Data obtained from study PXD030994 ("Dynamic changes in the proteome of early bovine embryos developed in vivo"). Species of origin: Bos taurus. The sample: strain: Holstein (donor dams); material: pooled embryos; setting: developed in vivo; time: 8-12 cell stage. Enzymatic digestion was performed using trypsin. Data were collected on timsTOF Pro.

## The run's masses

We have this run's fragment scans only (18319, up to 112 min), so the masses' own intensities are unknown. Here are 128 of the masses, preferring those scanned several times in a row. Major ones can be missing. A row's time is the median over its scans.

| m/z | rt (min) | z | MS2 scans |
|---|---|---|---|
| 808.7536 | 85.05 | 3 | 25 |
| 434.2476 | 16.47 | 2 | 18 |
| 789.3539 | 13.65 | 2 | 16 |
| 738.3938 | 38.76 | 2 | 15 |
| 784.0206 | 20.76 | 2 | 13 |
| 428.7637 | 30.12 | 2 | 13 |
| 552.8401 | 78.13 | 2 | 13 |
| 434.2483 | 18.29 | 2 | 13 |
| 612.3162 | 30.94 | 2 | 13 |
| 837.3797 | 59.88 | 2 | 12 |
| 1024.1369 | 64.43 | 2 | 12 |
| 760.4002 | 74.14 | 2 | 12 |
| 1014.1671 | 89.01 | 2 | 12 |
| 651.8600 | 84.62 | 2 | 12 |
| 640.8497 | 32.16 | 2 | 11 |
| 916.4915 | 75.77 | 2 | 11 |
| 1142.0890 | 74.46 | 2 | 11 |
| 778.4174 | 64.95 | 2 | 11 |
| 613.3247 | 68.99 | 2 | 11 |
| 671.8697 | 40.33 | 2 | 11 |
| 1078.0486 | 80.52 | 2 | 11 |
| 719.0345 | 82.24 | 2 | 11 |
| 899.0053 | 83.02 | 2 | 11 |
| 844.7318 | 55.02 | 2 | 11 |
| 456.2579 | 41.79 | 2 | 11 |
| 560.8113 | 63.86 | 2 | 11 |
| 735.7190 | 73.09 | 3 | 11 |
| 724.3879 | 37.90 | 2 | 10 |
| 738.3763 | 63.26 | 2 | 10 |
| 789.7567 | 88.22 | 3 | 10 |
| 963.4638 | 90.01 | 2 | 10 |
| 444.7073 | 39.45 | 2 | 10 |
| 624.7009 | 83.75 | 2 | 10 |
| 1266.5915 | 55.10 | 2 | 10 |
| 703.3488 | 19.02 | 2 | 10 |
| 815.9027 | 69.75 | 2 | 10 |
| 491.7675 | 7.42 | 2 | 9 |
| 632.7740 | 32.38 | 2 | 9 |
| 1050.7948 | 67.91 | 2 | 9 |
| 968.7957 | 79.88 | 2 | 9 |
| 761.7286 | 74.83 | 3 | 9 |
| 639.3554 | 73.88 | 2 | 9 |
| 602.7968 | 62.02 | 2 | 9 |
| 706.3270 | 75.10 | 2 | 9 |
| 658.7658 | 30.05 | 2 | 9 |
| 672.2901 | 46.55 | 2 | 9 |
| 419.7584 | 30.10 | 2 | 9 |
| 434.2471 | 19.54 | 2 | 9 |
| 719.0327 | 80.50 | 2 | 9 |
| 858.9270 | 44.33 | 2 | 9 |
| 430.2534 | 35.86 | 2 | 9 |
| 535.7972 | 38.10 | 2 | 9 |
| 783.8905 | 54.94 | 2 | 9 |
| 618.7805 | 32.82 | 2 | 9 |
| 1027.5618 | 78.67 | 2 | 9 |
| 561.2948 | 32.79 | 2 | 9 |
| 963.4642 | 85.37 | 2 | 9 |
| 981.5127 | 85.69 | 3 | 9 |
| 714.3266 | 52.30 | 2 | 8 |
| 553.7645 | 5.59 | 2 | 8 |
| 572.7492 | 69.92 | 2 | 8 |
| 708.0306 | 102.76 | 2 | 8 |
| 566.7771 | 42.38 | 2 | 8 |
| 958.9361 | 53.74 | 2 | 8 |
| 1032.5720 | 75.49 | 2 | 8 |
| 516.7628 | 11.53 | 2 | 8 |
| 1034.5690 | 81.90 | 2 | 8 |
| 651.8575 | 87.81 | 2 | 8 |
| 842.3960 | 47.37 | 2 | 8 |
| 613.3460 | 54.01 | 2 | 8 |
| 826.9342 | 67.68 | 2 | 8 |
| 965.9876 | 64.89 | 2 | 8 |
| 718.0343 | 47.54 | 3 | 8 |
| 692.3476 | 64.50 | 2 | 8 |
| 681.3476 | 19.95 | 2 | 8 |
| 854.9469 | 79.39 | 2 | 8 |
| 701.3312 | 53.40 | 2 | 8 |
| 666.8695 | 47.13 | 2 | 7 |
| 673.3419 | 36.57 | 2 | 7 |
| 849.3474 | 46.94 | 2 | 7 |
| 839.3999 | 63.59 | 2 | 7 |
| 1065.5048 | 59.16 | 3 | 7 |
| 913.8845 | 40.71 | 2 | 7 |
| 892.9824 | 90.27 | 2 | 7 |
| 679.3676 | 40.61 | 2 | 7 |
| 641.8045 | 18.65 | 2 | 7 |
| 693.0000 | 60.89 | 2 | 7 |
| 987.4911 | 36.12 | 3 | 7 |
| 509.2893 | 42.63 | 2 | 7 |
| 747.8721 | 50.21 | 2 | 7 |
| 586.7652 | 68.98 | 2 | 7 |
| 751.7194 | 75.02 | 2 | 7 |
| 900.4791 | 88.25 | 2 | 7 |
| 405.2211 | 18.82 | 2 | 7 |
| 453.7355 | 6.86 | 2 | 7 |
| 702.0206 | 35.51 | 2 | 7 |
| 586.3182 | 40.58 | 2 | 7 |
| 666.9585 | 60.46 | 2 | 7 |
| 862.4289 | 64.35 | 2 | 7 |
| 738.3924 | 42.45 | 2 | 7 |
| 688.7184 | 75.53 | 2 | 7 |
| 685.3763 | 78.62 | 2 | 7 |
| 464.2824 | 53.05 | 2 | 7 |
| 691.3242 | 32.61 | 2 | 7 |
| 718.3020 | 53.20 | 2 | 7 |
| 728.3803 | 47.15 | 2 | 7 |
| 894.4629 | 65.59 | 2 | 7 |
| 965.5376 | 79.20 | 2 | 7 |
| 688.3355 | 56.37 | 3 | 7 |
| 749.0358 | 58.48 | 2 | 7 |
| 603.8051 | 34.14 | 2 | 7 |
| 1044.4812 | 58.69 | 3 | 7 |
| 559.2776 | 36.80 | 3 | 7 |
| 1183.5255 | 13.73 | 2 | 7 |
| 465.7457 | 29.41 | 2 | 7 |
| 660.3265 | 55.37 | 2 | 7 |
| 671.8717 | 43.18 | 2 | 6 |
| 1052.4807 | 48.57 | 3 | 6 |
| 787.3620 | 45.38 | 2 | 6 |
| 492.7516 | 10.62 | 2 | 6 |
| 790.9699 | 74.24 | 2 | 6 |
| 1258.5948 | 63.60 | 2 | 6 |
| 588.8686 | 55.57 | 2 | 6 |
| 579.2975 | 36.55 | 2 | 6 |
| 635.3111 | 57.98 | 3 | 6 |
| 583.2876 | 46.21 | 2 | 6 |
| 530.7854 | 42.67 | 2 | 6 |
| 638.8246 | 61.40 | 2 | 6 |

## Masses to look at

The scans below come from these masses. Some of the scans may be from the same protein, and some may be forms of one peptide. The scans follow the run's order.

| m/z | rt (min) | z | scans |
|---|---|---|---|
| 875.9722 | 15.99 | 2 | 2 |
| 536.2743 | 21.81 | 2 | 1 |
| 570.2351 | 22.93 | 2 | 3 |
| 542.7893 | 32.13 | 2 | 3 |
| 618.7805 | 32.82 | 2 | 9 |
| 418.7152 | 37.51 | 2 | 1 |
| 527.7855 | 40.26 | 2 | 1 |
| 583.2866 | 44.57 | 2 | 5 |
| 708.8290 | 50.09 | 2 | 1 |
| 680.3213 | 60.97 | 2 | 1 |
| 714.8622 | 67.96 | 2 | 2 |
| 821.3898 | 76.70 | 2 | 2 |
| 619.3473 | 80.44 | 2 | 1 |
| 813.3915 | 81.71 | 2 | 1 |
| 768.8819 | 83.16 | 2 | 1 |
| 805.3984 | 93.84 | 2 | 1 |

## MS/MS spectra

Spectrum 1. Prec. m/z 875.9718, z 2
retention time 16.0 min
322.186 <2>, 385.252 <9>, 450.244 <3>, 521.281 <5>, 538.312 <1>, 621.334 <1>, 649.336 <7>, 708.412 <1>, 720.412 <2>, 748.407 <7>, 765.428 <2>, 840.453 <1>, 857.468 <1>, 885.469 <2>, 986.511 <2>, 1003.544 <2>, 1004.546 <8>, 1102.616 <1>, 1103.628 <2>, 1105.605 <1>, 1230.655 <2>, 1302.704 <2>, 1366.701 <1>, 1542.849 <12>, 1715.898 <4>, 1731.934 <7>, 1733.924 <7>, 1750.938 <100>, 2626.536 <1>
Interpretation: AHLQAQVHTGSHVPLR
Certainty: near certain, 99%
Annotation: {"322.186": "b3", "385.252": "y3", "450.244": "b4", "521.281": "b5", "649.336": "b6", "708.412": "y6", "720.412": "a7", "748.407": "b7", "765.428": "y7", "840.453": "y15^2+", "857.468": "a8", "885.469": "b8", "986.511": "b9", "1003.544": "y9", "1102.616": "y10", "1103.628": "y10 13C", "1230.655": "y11", "1366.701": "b13", "1542.849": "y14", "1750.938": "parent"}

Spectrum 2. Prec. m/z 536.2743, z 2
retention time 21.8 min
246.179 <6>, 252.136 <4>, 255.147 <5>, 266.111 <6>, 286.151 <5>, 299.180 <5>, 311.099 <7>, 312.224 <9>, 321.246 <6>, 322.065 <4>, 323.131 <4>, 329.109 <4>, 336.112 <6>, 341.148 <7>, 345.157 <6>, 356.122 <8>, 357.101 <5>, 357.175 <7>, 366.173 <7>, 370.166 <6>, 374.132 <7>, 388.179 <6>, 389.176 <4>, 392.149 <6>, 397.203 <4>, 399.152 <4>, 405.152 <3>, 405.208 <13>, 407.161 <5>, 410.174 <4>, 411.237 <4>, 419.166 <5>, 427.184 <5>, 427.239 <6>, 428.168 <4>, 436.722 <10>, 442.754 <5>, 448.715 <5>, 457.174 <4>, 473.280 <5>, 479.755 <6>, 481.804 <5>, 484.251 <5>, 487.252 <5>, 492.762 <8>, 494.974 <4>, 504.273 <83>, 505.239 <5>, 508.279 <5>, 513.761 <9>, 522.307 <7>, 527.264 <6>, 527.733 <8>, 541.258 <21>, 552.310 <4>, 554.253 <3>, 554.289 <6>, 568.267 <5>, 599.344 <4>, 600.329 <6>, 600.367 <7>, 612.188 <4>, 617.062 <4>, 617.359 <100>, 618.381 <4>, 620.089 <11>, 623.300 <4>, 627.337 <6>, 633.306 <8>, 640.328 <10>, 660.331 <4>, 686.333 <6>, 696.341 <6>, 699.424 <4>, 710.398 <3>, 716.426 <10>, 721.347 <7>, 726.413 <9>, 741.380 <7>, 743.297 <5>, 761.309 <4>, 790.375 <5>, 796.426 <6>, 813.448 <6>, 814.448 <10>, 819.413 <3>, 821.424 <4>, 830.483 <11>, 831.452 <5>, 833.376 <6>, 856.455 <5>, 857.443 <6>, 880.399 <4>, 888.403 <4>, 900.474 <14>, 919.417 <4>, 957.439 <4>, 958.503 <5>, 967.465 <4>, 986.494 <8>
Interpretation: D[-18.0106]GSNVIVTER
Certainty: very likely, 85%
Annotation: {"286.151": "y2-18", "312.224": "internal VIV", "356.122": "b4", "388.179": "y3-17", "405.208": "y3", "487.252": "y4-17", "504.273": "y4", "527.264": "parent-18^2+", "568.267": "b6", "599.344": "y5-18", "600.329": "y5-17", "617.359": "y5", "716.426": "y6", "813.448": "y7-17", "830.483": "y7", "880.399": "b9-17", "900.474": "y8-17"}

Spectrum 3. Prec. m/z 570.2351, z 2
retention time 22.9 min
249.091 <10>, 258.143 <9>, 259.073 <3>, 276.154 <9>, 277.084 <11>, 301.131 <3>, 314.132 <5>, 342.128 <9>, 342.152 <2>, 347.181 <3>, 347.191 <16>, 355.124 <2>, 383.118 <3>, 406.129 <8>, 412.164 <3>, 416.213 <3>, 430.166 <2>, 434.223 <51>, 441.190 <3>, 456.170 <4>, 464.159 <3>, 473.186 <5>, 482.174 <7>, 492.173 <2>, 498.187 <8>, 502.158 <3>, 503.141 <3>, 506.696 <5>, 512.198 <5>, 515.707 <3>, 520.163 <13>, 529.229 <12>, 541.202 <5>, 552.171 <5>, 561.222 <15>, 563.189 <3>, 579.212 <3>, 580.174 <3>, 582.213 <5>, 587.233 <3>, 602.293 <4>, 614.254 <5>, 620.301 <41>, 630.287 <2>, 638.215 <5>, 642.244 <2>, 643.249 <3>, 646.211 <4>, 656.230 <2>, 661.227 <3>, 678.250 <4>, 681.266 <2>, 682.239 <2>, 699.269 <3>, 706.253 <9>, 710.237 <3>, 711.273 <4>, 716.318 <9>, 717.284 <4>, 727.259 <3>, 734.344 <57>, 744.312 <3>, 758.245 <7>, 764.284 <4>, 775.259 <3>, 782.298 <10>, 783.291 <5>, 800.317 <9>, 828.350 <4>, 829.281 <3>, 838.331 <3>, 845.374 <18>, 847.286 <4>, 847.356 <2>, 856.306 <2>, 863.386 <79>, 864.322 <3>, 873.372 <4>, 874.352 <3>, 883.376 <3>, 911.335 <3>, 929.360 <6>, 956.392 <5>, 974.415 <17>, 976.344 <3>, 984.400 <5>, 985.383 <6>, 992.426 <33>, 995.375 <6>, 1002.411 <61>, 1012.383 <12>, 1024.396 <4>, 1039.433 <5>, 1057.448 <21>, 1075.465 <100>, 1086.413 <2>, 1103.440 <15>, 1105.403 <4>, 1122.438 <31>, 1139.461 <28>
Interpretation: M[+15.9949]EENWSAEK
Certainty: near certain, 99%
Annotation: {"249.091": "a2", "258.143": "y2-18", "259.073": "b2-18", "276.154": "y2", "277.084": "b2", "342.128": "b3-64", "347.191": "y3", "406.129": "b3", "416.213": "y4-18", "434.223": "y4", "456.170": "b4-64", "502.158": "b4-18", "503.141": "b4-17", "602.293": "y5-18", "620.301": "y5", "642.244": "b5-64", "678.250": "a5", "706.253": "b5", "734.344": "y6", "800.317": "b7-64", "845.374": "y7-18", "847.286": "b7-17", "863.386": "y7", "864.322": "b7", "929.360": "b8-64", "974.415": "y8-18", "992.426": "y8", "1139.461": "parent"}

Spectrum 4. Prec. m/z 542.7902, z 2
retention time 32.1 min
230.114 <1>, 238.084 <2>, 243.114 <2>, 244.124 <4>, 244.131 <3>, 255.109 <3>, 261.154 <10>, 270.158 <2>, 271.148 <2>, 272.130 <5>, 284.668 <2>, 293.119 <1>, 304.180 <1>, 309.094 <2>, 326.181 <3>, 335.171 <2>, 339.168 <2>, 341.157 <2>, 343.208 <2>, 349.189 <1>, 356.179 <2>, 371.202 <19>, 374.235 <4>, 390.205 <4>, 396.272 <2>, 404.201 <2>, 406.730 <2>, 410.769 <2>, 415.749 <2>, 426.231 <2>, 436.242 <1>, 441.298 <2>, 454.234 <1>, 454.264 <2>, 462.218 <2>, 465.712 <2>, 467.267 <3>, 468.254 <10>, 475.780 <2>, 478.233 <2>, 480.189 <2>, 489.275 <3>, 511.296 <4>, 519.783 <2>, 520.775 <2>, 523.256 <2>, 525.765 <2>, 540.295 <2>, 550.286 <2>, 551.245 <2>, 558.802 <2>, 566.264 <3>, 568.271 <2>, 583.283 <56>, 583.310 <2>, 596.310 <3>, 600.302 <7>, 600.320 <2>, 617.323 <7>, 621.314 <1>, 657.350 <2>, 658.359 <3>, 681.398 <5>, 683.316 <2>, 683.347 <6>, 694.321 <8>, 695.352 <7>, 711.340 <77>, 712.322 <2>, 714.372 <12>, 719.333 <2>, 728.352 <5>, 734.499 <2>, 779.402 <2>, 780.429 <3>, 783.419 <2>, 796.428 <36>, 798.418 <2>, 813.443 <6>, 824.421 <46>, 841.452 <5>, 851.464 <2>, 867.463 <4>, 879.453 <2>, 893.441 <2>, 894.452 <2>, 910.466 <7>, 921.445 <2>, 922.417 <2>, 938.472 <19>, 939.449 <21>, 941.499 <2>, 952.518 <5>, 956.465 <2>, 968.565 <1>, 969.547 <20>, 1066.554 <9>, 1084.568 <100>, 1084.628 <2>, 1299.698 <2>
Interpretation: DRVPDQLNK
Certainty: near certain, 99%
Annotation: {"244.131": "y2-17", "255.109": "b2-17", "261.154": "y2", "272.130": "b2", "343.208": "a3", "356.179": "b6^2+", "371.202": "b3", "374.235": "y3", "404.201": "b7-17^2+", "468.254": "b4", "566.264": "b5-17", "568.271": "internal PDQLN", "583.283": "b5", "600.302": "y5-17", "617.323": "y5", "683.347": "a6", "694.321": "b6-17", "711.340": "b6", "714.372": "y6", "796.428": "y7-17", "813.443": "y7", "824.421": "b7", "910.466": "a8", "921.445": "b8-17", "938.472": "b8", "952.518": "y8-17", "969.547": "y8", "1084.568": "parent"}

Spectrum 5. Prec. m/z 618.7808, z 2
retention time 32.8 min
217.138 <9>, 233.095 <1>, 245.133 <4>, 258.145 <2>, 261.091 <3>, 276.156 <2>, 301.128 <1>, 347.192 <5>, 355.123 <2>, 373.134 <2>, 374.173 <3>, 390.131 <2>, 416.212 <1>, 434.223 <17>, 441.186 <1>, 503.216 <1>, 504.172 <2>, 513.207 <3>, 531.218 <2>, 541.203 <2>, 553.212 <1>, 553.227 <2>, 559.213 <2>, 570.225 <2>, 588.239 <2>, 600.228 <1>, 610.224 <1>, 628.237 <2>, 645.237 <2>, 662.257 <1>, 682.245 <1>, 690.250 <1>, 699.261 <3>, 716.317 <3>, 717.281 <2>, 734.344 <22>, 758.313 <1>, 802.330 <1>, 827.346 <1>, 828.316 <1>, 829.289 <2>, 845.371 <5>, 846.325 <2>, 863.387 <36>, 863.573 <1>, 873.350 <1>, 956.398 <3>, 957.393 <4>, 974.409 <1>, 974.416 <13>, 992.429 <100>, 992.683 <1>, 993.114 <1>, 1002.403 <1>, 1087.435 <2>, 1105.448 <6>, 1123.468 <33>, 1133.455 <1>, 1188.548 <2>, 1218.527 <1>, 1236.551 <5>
Against scan 3, the neutral mass is about 97.09 Da heavier. Recurring here: that scan's y2, y3, y4, y6, y7 and y8. Shifted by that mass: that scan's b2 to 374.173 (b3 here), b3 to 503.216 (b4 here).
Interpretation: LMEENWSAEK
Certainty: near certain, 99%
Annotation: {"217.138": "a2", "233.095": "internal ME-28", "245.133": "b2", "258.145": "y2-18", "261.091": "internal ME", "276.156": "y2", "301.128": "internal NW", "347.192": "y3", "355.123": "internal EEN-18", "373.134": "internal EEN", "374.173": "b3", "390.131": "internal MEE", "416.212": "y4-18", "434.223": "y4", "503.216": "b4", "504.172": "internal MEEN", "559.213": "internal EENW", "600.228": "b5-17", "734.344": "y6", "845.371": "y7-18", "863.387": "y7", "873.350": "b7-17", "974.416": "y8-18", "992.429": "y8", "1123.468": "y9", "1236.551": "parent"}

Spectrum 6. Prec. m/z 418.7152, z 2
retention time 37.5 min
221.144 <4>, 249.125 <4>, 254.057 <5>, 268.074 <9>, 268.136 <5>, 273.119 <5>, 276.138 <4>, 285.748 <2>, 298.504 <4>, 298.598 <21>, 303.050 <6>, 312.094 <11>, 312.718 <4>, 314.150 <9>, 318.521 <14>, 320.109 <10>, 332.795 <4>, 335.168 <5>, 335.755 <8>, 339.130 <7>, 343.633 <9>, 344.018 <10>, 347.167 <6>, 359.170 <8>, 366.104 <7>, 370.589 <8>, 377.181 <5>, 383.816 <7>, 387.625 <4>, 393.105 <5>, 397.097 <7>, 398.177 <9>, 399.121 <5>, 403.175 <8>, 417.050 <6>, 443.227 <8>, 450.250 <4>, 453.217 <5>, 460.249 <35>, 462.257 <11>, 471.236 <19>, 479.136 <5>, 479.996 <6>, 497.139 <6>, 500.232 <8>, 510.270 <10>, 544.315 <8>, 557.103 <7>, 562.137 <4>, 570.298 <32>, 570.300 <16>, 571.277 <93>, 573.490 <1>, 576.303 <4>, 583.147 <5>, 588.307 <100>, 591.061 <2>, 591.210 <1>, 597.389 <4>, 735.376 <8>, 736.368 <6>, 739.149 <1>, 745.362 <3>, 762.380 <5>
Interpretation: TFQLGDR
Certainty: very likely, 90%
Annotation: {"249.125": "b2", "273.119": "y2-17", "347.167": "y3", "359.170": "b3-18", "377.181": "b3", "443.227": "y4-17", "460.249": "y4", "570.300": "y5-18", "571.277": "y5-17", "588.307": "y5", "735.376": "y6"}

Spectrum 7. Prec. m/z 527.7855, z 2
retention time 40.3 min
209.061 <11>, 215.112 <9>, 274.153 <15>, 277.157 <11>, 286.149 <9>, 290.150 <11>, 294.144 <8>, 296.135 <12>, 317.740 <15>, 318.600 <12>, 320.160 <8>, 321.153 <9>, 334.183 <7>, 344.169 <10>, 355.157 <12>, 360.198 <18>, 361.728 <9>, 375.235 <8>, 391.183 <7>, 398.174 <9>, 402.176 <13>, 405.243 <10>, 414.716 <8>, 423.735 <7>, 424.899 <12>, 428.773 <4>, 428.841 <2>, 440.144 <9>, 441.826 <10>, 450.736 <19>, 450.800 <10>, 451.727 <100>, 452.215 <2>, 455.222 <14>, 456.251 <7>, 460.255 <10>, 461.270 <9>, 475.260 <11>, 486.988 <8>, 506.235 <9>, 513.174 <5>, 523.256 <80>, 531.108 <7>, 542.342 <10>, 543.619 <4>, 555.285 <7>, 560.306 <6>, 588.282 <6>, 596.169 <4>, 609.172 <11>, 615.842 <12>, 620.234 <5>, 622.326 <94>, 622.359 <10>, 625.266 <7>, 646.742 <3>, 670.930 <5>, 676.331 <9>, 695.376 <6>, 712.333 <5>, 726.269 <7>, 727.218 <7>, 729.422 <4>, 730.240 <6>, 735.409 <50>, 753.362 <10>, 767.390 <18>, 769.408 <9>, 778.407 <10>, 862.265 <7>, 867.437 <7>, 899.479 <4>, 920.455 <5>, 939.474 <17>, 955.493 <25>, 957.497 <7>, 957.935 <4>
Interpretation: VGYLVYAGGR
Certainty: near certain, 99%
Annotation: {"215.112": "y2-17", "320.160": "b3", "360.198": "y4", "506.235": "y5-17", "523.256": "y5", "622.326": "y6", "695.376": "b6", "735.409": "y7", "955.493": "y9"}

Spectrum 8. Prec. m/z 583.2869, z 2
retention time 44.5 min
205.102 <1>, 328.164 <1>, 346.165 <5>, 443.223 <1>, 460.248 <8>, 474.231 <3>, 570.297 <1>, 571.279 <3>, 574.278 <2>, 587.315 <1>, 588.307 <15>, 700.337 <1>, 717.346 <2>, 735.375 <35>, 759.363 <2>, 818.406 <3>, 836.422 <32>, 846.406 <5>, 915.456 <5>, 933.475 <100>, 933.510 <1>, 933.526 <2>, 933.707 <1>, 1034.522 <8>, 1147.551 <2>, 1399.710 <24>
Against scan 6, this peptide measures about 329.14 Da heavier. Shared peaks include that scan's y4, y5 and y6.
Interpretation: MTPTFQLGDR
Certainty: near certain, 99%
Annotation: {"205.102": "a2", "443.223": "y4-17", "460.248": "y4", "474.231": "internal PTFQ", "570.297": "y5-18", "571.279": "y5-17", "574.278": "parent-18^2+", "587.315": "internal PTFQL", "588.307": "y5", "735.375": "y6", "818.406": "y7-18", "836.422": "y7", "915.456": "y8-18", "933.475": "y8", "1034.522": "y9"}

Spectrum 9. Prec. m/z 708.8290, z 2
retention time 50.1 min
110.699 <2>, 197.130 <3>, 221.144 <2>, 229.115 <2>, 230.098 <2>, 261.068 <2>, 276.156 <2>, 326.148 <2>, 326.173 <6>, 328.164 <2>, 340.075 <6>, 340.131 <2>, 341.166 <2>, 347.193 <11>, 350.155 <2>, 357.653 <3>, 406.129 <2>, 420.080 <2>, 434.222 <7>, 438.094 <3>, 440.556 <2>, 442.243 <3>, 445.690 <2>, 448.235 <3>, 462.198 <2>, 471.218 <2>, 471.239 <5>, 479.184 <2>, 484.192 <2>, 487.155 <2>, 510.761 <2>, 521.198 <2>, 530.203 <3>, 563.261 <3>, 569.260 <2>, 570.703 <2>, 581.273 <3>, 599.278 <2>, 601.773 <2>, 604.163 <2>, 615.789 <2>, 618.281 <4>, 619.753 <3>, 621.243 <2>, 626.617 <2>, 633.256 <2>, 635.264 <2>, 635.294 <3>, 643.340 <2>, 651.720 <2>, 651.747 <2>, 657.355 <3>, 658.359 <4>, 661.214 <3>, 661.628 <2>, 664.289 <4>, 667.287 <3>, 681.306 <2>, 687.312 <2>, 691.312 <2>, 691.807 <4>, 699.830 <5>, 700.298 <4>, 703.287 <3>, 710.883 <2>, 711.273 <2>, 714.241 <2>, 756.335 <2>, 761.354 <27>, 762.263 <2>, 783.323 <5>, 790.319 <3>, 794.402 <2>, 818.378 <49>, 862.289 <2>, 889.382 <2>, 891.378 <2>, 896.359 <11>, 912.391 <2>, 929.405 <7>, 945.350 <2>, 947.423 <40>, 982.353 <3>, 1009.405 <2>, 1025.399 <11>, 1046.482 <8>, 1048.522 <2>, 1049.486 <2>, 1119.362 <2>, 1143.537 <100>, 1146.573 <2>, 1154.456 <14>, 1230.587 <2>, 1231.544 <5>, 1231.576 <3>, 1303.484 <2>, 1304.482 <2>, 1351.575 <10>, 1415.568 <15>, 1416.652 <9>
Interpretation: WSPVEGPTDIC[+57.0215]R
Certainty: near certain, 99%
Annotation: {"229.115": "internal VE", "448.235": "y3", "563.261": "y4", "581.273": "b5-18", "599.278": "b5", "615.789": "y11^2+", "699.830": "parent-18^2+", "761.354": "y6", "818.378": "y7", "929.405": "y8-18", "947.423": "y8", "1046.482": "y9", "1143.537": "y10", "1230.587": "y11", "1416.652": "parent"}

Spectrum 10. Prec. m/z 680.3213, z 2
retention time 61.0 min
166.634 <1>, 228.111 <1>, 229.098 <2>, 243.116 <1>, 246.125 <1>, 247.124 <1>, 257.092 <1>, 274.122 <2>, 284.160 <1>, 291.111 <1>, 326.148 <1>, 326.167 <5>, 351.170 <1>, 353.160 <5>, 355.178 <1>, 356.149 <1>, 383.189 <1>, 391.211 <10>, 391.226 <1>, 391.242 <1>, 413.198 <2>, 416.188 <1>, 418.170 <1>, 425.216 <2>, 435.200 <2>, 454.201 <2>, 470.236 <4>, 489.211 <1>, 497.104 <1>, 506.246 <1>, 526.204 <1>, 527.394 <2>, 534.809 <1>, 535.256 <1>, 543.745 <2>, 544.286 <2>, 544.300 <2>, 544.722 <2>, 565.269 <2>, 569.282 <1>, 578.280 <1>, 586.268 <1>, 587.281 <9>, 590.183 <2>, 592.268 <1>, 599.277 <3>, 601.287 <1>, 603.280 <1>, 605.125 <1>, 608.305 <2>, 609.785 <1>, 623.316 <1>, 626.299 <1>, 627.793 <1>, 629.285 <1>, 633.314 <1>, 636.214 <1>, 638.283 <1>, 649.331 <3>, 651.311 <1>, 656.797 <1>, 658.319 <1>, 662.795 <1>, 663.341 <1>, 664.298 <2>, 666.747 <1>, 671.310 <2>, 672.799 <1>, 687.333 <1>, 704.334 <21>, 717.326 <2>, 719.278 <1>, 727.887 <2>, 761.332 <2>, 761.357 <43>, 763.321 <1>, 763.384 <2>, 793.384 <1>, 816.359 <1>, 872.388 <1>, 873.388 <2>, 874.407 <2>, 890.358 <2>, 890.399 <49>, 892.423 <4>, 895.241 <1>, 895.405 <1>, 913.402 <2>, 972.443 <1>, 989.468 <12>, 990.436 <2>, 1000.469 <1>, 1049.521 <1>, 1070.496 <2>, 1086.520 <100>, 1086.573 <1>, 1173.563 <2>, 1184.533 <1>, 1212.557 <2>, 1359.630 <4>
Compared with scan 9, the neutral mass is about 57.02 Da lighter. Shared peaks include scan 9's b5. Moved by the same mass: that scan's y3 to 391.211, y4 to 506.246, y6 to 704.334, y7 to 761.357, y8 to 890.399.
Interpretation: WSPVEGPTDICR
Certainty: near certain, 99%
Annotation: {"246.125": "a2", "274.122": "b2", "284.160": "internal SPV", "326.167": "internal PVE", "353.160": "b3-18", "383.189": "internal PVEG", "391.211": "y3", "413.198": "internal SPVE", "470.236": "b4", "489.211": "y4-17", "506.246": "y4", "535.256": "y10-17^2+", "578.280": "y11-18^2+", "587.281": "y11^2+", "599.277": "b5", "638.283": "b6-18", "671.310": "parent-18^2+", "704.334": "y6", "761.357": "y7", "872.388": "y8-18", "873.388": "y8-17", "890.399": "y8", "972.443": "y9-17", "989.468": "y9", "1086.520": "y10", "1173.563": "y11", "1359.630": "parent"}

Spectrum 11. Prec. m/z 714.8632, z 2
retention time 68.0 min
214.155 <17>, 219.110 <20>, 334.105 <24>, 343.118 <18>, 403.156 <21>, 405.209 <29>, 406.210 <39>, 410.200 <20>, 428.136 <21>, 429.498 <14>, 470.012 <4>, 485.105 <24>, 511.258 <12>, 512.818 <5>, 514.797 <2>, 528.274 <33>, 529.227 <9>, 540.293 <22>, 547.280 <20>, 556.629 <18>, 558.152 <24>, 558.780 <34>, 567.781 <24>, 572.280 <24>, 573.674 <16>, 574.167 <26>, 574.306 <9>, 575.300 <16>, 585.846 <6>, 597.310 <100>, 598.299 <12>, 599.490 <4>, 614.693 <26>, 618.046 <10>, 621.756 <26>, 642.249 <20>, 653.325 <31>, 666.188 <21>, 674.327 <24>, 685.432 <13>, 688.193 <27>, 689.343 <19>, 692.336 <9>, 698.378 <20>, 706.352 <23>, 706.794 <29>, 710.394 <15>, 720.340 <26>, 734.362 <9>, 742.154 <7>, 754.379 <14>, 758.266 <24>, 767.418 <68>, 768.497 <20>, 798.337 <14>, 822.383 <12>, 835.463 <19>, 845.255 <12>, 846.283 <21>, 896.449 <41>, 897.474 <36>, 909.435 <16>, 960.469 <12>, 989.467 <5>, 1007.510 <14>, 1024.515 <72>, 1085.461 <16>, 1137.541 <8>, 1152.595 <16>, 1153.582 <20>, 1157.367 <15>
Interpretation: IYQQEGIGAFFR
Certainty: near certain, 99%
Annotation: {"405.209": "b3", "540.293": "y4", "567.781": "y10-18^2+", "597.310": "y5", "706.352": "parent-17^2+", "710.394": "y6", "767.418": "y7", "896.449": "y8", "960.469": "b9", "1007.510": "y9-17", "1024.515": "y9", "1152.595": "y10"}

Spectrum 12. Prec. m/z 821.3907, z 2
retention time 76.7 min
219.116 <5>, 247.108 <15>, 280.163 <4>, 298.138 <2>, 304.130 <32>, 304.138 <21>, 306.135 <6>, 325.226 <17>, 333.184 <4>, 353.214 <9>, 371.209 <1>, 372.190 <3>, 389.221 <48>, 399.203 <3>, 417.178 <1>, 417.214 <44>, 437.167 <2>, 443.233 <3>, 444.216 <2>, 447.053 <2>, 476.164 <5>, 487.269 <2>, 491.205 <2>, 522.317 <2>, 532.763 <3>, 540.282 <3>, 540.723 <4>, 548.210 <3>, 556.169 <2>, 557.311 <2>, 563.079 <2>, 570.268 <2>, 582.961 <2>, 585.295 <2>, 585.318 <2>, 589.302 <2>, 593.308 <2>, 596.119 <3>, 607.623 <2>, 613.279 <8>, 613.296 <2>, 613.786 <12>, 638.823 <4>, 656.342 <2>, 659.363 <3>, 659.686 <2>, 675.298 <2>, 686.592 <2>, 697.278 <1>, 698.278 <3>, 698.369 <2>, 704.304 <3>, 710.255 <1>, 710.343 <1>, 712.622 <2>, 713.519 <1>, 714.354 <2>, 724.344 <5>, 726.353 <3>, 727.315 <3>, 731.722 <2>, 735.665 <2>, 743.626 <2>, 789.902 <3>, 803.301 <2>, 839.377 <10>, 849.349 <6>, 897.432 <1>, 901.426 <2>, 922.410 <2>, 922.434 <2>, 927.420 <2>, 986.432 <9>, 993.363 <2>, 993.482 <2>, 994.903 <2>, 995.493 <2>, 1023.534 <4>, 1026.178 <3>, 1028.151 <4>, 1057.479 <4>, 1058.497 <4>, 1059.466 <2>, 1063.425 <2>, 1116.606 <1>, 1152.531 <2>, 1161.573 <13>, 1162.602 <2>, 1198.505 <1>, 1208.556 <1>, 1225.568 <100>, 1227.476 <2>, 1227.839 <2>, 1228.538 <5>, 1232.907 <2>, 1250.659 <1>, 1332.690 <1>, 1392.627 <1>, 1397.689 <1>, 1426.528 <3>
Interpretation: M[+15.9949]VGIPAAFDMM[+15.9949]LTGR
Certainty: very likely, 90%
Alternative assignments: M[+15.9949]VGIPAAFDM[+15.9949]MLTGR [long shot, 5%]
Same sequence; the site is what is uncertain.
Annotation (best match): {"219.116": "a2", "247.108": "b2", "304.130": "b3", "333.184": "y3", "353.214": "b4-64", "389.221": "a4", "399.203": "b4-18", "417.214": "b4", "557.311": "a6", "585.318": "b6", "593.308": "y5", "613.296": "y11^2+", "656.342": "b7", "724.344": "y6", "839.377": "y7", "986.432": "y8", "993.482": "y9-64", "1057.479": "y9", "1161.573": "y11-64", "1208.556": "y11-17", "1225.568": "y11", "1392.627": "b13-18"}

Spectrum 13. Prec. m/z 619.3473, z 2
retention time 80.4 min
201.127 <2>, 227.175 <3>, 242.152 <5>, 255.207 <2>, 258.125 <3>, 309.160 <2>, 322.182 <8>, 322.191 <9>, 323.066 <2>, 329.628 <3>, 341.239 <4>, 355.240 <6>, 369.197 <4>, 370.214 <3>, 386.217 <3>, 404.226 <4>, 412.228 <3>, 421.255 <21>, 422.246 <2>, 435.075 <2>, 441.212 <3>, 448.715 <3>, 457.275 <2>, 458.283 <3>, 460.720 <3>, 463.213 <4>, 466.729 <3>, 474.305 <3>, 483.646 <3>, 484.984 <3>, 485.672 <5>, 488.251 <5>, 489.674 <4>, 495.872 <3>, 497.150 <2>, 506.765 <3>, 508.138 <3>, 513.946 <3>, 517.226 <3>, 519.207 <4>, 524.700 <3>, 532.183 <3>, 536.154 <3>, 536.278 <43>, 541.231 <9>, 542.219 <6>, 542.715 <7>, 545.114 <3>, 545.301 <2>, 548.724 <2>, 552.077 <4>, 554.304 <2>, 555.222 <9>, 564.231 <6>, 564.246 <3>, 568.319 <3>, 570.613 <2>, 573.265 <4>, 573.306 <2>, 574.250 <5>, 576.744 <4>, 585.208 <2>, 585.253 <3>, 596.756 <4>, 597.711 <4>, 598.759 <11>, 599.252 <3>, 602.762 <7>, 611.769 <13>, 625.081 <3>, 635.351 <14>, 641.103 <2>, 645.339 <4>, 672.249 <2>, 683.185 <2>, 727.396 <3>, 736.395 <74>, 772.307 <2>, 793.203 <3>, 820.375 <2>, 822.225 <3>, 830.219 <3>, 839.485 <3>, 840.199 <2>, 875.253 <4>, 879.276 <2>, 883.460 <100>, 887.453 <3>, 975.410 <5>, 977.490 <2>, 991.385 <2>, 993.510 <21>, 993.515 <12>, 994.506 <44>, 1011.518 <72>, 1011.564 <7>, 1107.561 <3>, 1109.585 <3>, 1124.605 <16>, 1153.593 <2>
Interpretation: ILQFTVDVFR
Certainty: near certain, 99%
Annotation: {"227.175": "b2", "322.191": "y2", "355.240": "b3", "404.226": "y3-17", "421.255": "y3", "536.278": "y4", "554.304": "y9-17^2+", "635.351": "y5", "736.395": "y6", "883.460": "y7", "993.515": "y8-18", "994.506": "y8-17", "1011.518": "y8", "1107.561": "y9-17", "1124.605": "y9"}

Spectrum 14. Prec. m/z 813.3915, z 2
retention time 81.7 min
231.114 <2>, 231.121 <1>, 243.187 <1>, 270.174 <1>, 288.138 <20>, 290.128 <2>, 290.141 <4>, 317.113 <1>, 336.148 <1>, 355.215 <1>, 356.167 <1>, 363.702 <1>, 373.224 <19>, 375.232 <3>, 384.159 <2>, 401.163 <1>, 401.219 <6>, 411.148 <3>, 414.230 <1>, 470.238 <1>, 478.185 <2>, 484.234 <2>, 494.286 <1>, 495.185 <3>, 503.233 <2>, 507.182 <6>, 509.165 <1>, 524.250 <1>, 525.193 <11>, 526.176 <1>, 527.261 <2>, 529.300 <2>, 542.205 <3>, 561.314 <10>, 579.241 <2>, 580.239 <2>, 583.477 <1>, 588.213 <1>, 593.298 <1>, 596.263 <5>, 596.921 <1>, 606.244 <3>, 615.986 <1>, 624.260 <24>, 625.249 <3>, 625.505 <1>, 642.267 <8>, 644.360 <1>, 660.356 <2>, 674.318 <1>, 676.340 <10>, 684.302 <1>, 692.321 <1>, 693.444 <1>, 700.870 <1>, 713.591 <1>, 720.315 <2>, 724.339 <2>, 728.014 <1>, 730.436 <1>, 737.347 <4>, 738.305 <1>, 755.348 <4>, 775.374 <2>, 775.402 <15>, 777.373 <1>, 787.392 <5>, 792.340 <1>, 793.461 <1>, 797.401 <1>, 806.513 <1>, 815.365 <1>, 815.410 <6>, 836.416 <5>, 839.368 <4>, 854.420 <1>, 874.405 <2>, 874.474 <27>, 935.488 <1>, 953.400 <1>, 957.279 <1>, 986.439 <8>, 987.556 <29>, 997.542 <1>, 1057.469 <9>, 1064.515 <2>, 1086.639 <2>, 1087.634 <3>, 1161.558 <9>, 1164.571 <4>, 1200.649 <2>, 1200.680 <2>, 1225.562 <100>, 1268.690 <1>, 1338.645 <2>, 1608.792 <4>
Against scan 12, this peptide measures about 16.00 Da lighter. Recurring here: that scan's y5, y6, y7, y8, y9 and y11. Moved by the same mass: that scan's b2 to 231.114, b3 to 288.138, b4 to 401.219.
Interpretation: MVGIPAAFDMM[+15.9949]LTGR
Certainty: very likely, 85%
Alternative assignments: MVGIPAAFDM[+15.9949]MLTGR [long shot, 10%]
Same sequence; the site is what is uncertain.
Annotation (best match): {"231.114": "b2", "288.138": "b3", "373.224": "a4", "401.219": "b4", "593.298": "y5", "724.339": "y6", "775.374": "y7-64", "839.368": "y7", "986.439": "y8", "1057.469": "y9", "1064.515": "y10-64", "1161.558": "y11-64", "1225.562": "y11", "1338.645": "y12"}

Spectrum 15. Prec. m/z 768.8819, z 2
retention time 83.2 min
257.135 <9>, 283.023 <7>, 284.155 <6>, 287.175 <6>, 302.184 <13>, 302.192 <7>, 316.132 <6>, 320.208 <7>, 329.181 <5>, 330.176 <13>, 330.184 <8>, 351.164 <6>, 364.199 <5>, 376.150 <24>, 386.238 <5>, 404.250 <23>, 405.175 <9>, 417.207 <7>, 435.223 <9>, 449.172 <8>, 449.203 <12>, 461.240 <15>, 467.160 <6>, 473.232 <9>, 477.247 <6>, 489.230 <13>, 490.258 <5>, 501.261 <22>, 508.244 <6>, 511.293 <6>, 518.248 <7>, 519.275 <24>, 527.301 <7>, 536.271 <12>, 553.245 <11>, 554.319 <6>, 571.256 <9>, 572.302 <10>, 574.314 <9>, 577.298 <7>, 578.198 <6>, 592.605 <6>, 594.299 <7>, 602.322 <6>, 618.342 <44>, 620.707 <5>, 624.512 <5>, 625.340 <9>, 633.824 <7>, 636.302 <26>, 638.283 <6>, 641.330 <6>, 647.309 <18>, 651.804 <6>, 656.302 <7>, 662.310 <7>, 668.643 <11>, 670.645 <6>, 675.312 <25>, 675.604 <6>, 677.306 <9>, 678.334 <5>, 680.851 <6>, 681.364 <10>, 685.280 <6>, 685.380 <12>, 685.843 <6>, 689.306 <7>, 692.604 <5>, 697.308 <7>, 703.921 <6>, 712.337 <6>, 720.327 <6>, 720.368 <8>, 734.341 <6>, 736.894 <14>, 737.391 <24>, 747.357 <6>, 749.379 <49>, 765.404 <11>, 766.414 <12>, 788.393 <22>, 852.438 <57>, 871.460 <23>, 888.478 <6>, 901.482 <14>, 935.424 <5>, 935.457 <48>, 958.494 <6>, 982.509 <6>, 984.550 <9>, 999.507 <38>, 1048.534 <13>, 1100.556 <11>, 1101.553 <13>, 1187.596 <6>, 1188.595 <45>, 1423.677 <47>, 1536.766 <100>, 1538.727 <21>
Interpretation: IPDYLWLGLDGM[+15.9949]K
Certainty: very likely, 90%
Annotation: {"351.164": "y3", "376.150": "internal PDY", "449.172": "y4-17", "489.230": "b4", "572.302": "y6-64", "602.322": "b5", "636.302": "y6", "685.380": "y7-64", "712.337": "y12^2+", "749.379": "y7", "788.393": "b6", "871.460": "y8-64", "901.482": "b7", "935.457": "y8", "958.494": "b8", "1048.534": "y9", "1423.677": "y12", "1536.766": "parent"}
Apparently also in the isolation window: FSISTFSFVDSVAK, 2+, precursor 767.89. Ions: b4 435.223, y5 519.275, y6 618.342, y7 765.404, y8 852.438, y9 999.507, y10 1100.556

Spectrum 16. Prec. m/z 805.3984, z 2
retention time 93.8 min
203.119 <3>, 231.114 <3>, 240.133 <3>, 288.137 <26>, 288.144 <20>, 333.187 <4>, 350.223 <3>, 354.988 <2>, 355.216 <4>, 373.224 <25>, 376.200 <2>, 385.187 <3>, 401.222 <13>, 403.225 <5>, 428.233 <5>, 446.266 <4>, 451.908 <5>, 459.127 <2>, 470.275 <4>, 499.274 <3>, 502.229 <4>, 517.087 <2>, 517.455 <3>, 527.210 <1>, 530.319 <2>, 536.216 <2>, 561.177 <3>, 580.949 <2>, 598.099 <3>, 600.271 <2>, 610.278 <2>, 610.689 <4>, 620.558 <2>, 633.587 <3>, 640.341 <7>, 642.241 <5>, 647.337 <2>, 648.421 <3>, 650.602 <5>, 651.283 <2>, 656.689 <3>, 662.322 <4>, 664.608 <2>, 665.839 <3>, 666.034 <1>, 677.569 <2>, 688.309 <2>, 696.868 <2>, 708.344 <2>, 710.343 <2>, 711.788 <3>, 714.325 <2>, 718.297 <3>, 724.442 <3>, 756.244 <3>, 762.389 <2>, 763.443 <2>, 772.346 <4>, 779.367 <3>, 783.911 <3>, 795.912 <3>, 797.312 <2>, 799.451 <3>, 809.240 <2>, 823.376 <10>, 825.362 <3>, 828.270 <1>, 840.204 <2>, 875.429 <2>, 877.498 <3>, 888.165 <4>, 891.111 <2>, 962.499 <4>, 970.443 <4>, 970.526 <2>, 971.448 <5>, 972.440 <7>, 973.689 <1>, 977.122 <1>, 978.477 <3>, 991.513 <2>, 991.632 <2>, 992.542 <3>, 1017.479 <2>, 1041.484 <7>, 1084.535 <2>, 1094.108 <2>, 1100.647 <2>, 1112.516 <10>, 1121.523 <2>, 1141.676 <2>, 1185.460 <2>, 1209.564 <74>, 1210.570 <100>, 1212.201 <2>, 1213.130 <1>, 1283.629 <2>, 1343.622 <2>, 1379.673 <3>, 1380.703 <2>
Relative to scan 14, the neutral mass is about 15.99 Da lighter. Shared peaks include scan 14's b2, b3 and b4. Shifted by that mass: scan 14's y6 to 708.344, y7 to 823.376, y8 to 970.443, y9 to 1041.484, y11 to 1209.564.
Interpretation: MVGIPAAFDMMLTGR
Certainty: near certain, 99%
Annotation: {"203.119": "a2", "231.114": "b2", "240.133": "internal PAA", "288.137": "b3", "333.187": "y3", "373.224": "a4", "401.222": "b4", "446.266": "y4", "502.229": "internal PAAFD", "640.341": "b7", "708.344": "y6", "823.376": "y7", "970.443": "y8", "971.448": "y8 13C", "1041.484": "y9", "1112.516": "y10", "1209.564": "y11", "1210.570": "y11 13C", "1379.673": "y13"}

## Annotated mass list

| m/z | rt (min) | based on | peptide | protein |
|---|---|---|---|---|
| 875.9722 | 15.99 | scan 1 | AHLQAQVHTGSHVPLR | ZP3 |
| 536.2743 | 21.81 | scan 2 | D[-18.0106]GSNVIVTER | DSG1 |
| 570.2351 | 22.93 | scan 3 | M[+15.9949]EENWSAEK | ZP3 |
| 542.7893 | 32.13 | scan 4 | DRVPDQLNK | ZP3 |
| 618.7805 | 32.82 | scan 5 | LMEENWSAEK | ZP3 |
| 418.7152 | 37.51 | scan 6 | TFQLGDR | ZP3 |
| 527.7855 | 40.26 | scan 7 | VGYLVYAGGR | ADAMTS5 |
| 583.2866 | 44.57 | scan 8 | MTPTFQLGDR | ZP3 |
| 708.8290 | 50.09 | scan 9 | WSPVEGPTDIC[+57.0215]R | ZP3 |
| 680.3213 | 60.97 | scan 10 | WSPVEGPTDICR | ZP3 |
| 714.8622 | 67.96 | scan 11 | IYQQEGIGAFFR | SLC25A31 |
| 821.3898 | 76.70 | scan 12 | M[+15.9949]VGIPAAFDMM[+15.9949]LTGR (site uncertain) | HADHA |
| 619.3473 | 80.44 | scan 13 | ILQFTVDVFR | ZP3 |
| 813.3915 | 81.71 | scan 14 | MVGIPAAFDMM[+15.9949]LTGR (site uncertain) | HADHA |
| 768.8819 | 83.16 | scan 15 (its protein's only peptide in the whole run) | IPDYLWLGLDGM[+15.9949]K | LSS (rests on one peptide) |
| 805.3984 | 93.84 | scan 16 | MVGIPAAFDMMLTGR | HADHA |

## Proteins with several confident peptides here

- Scans 1, 3, 4, 5, 6, 8, 9, 10 and 13: 8 peptides of Zona pellucida sperm-binding protein 3 (ZP3, P48830). These scans cover residues 175-210, 259-268, 289-297 and 308-319 of its 421 residues.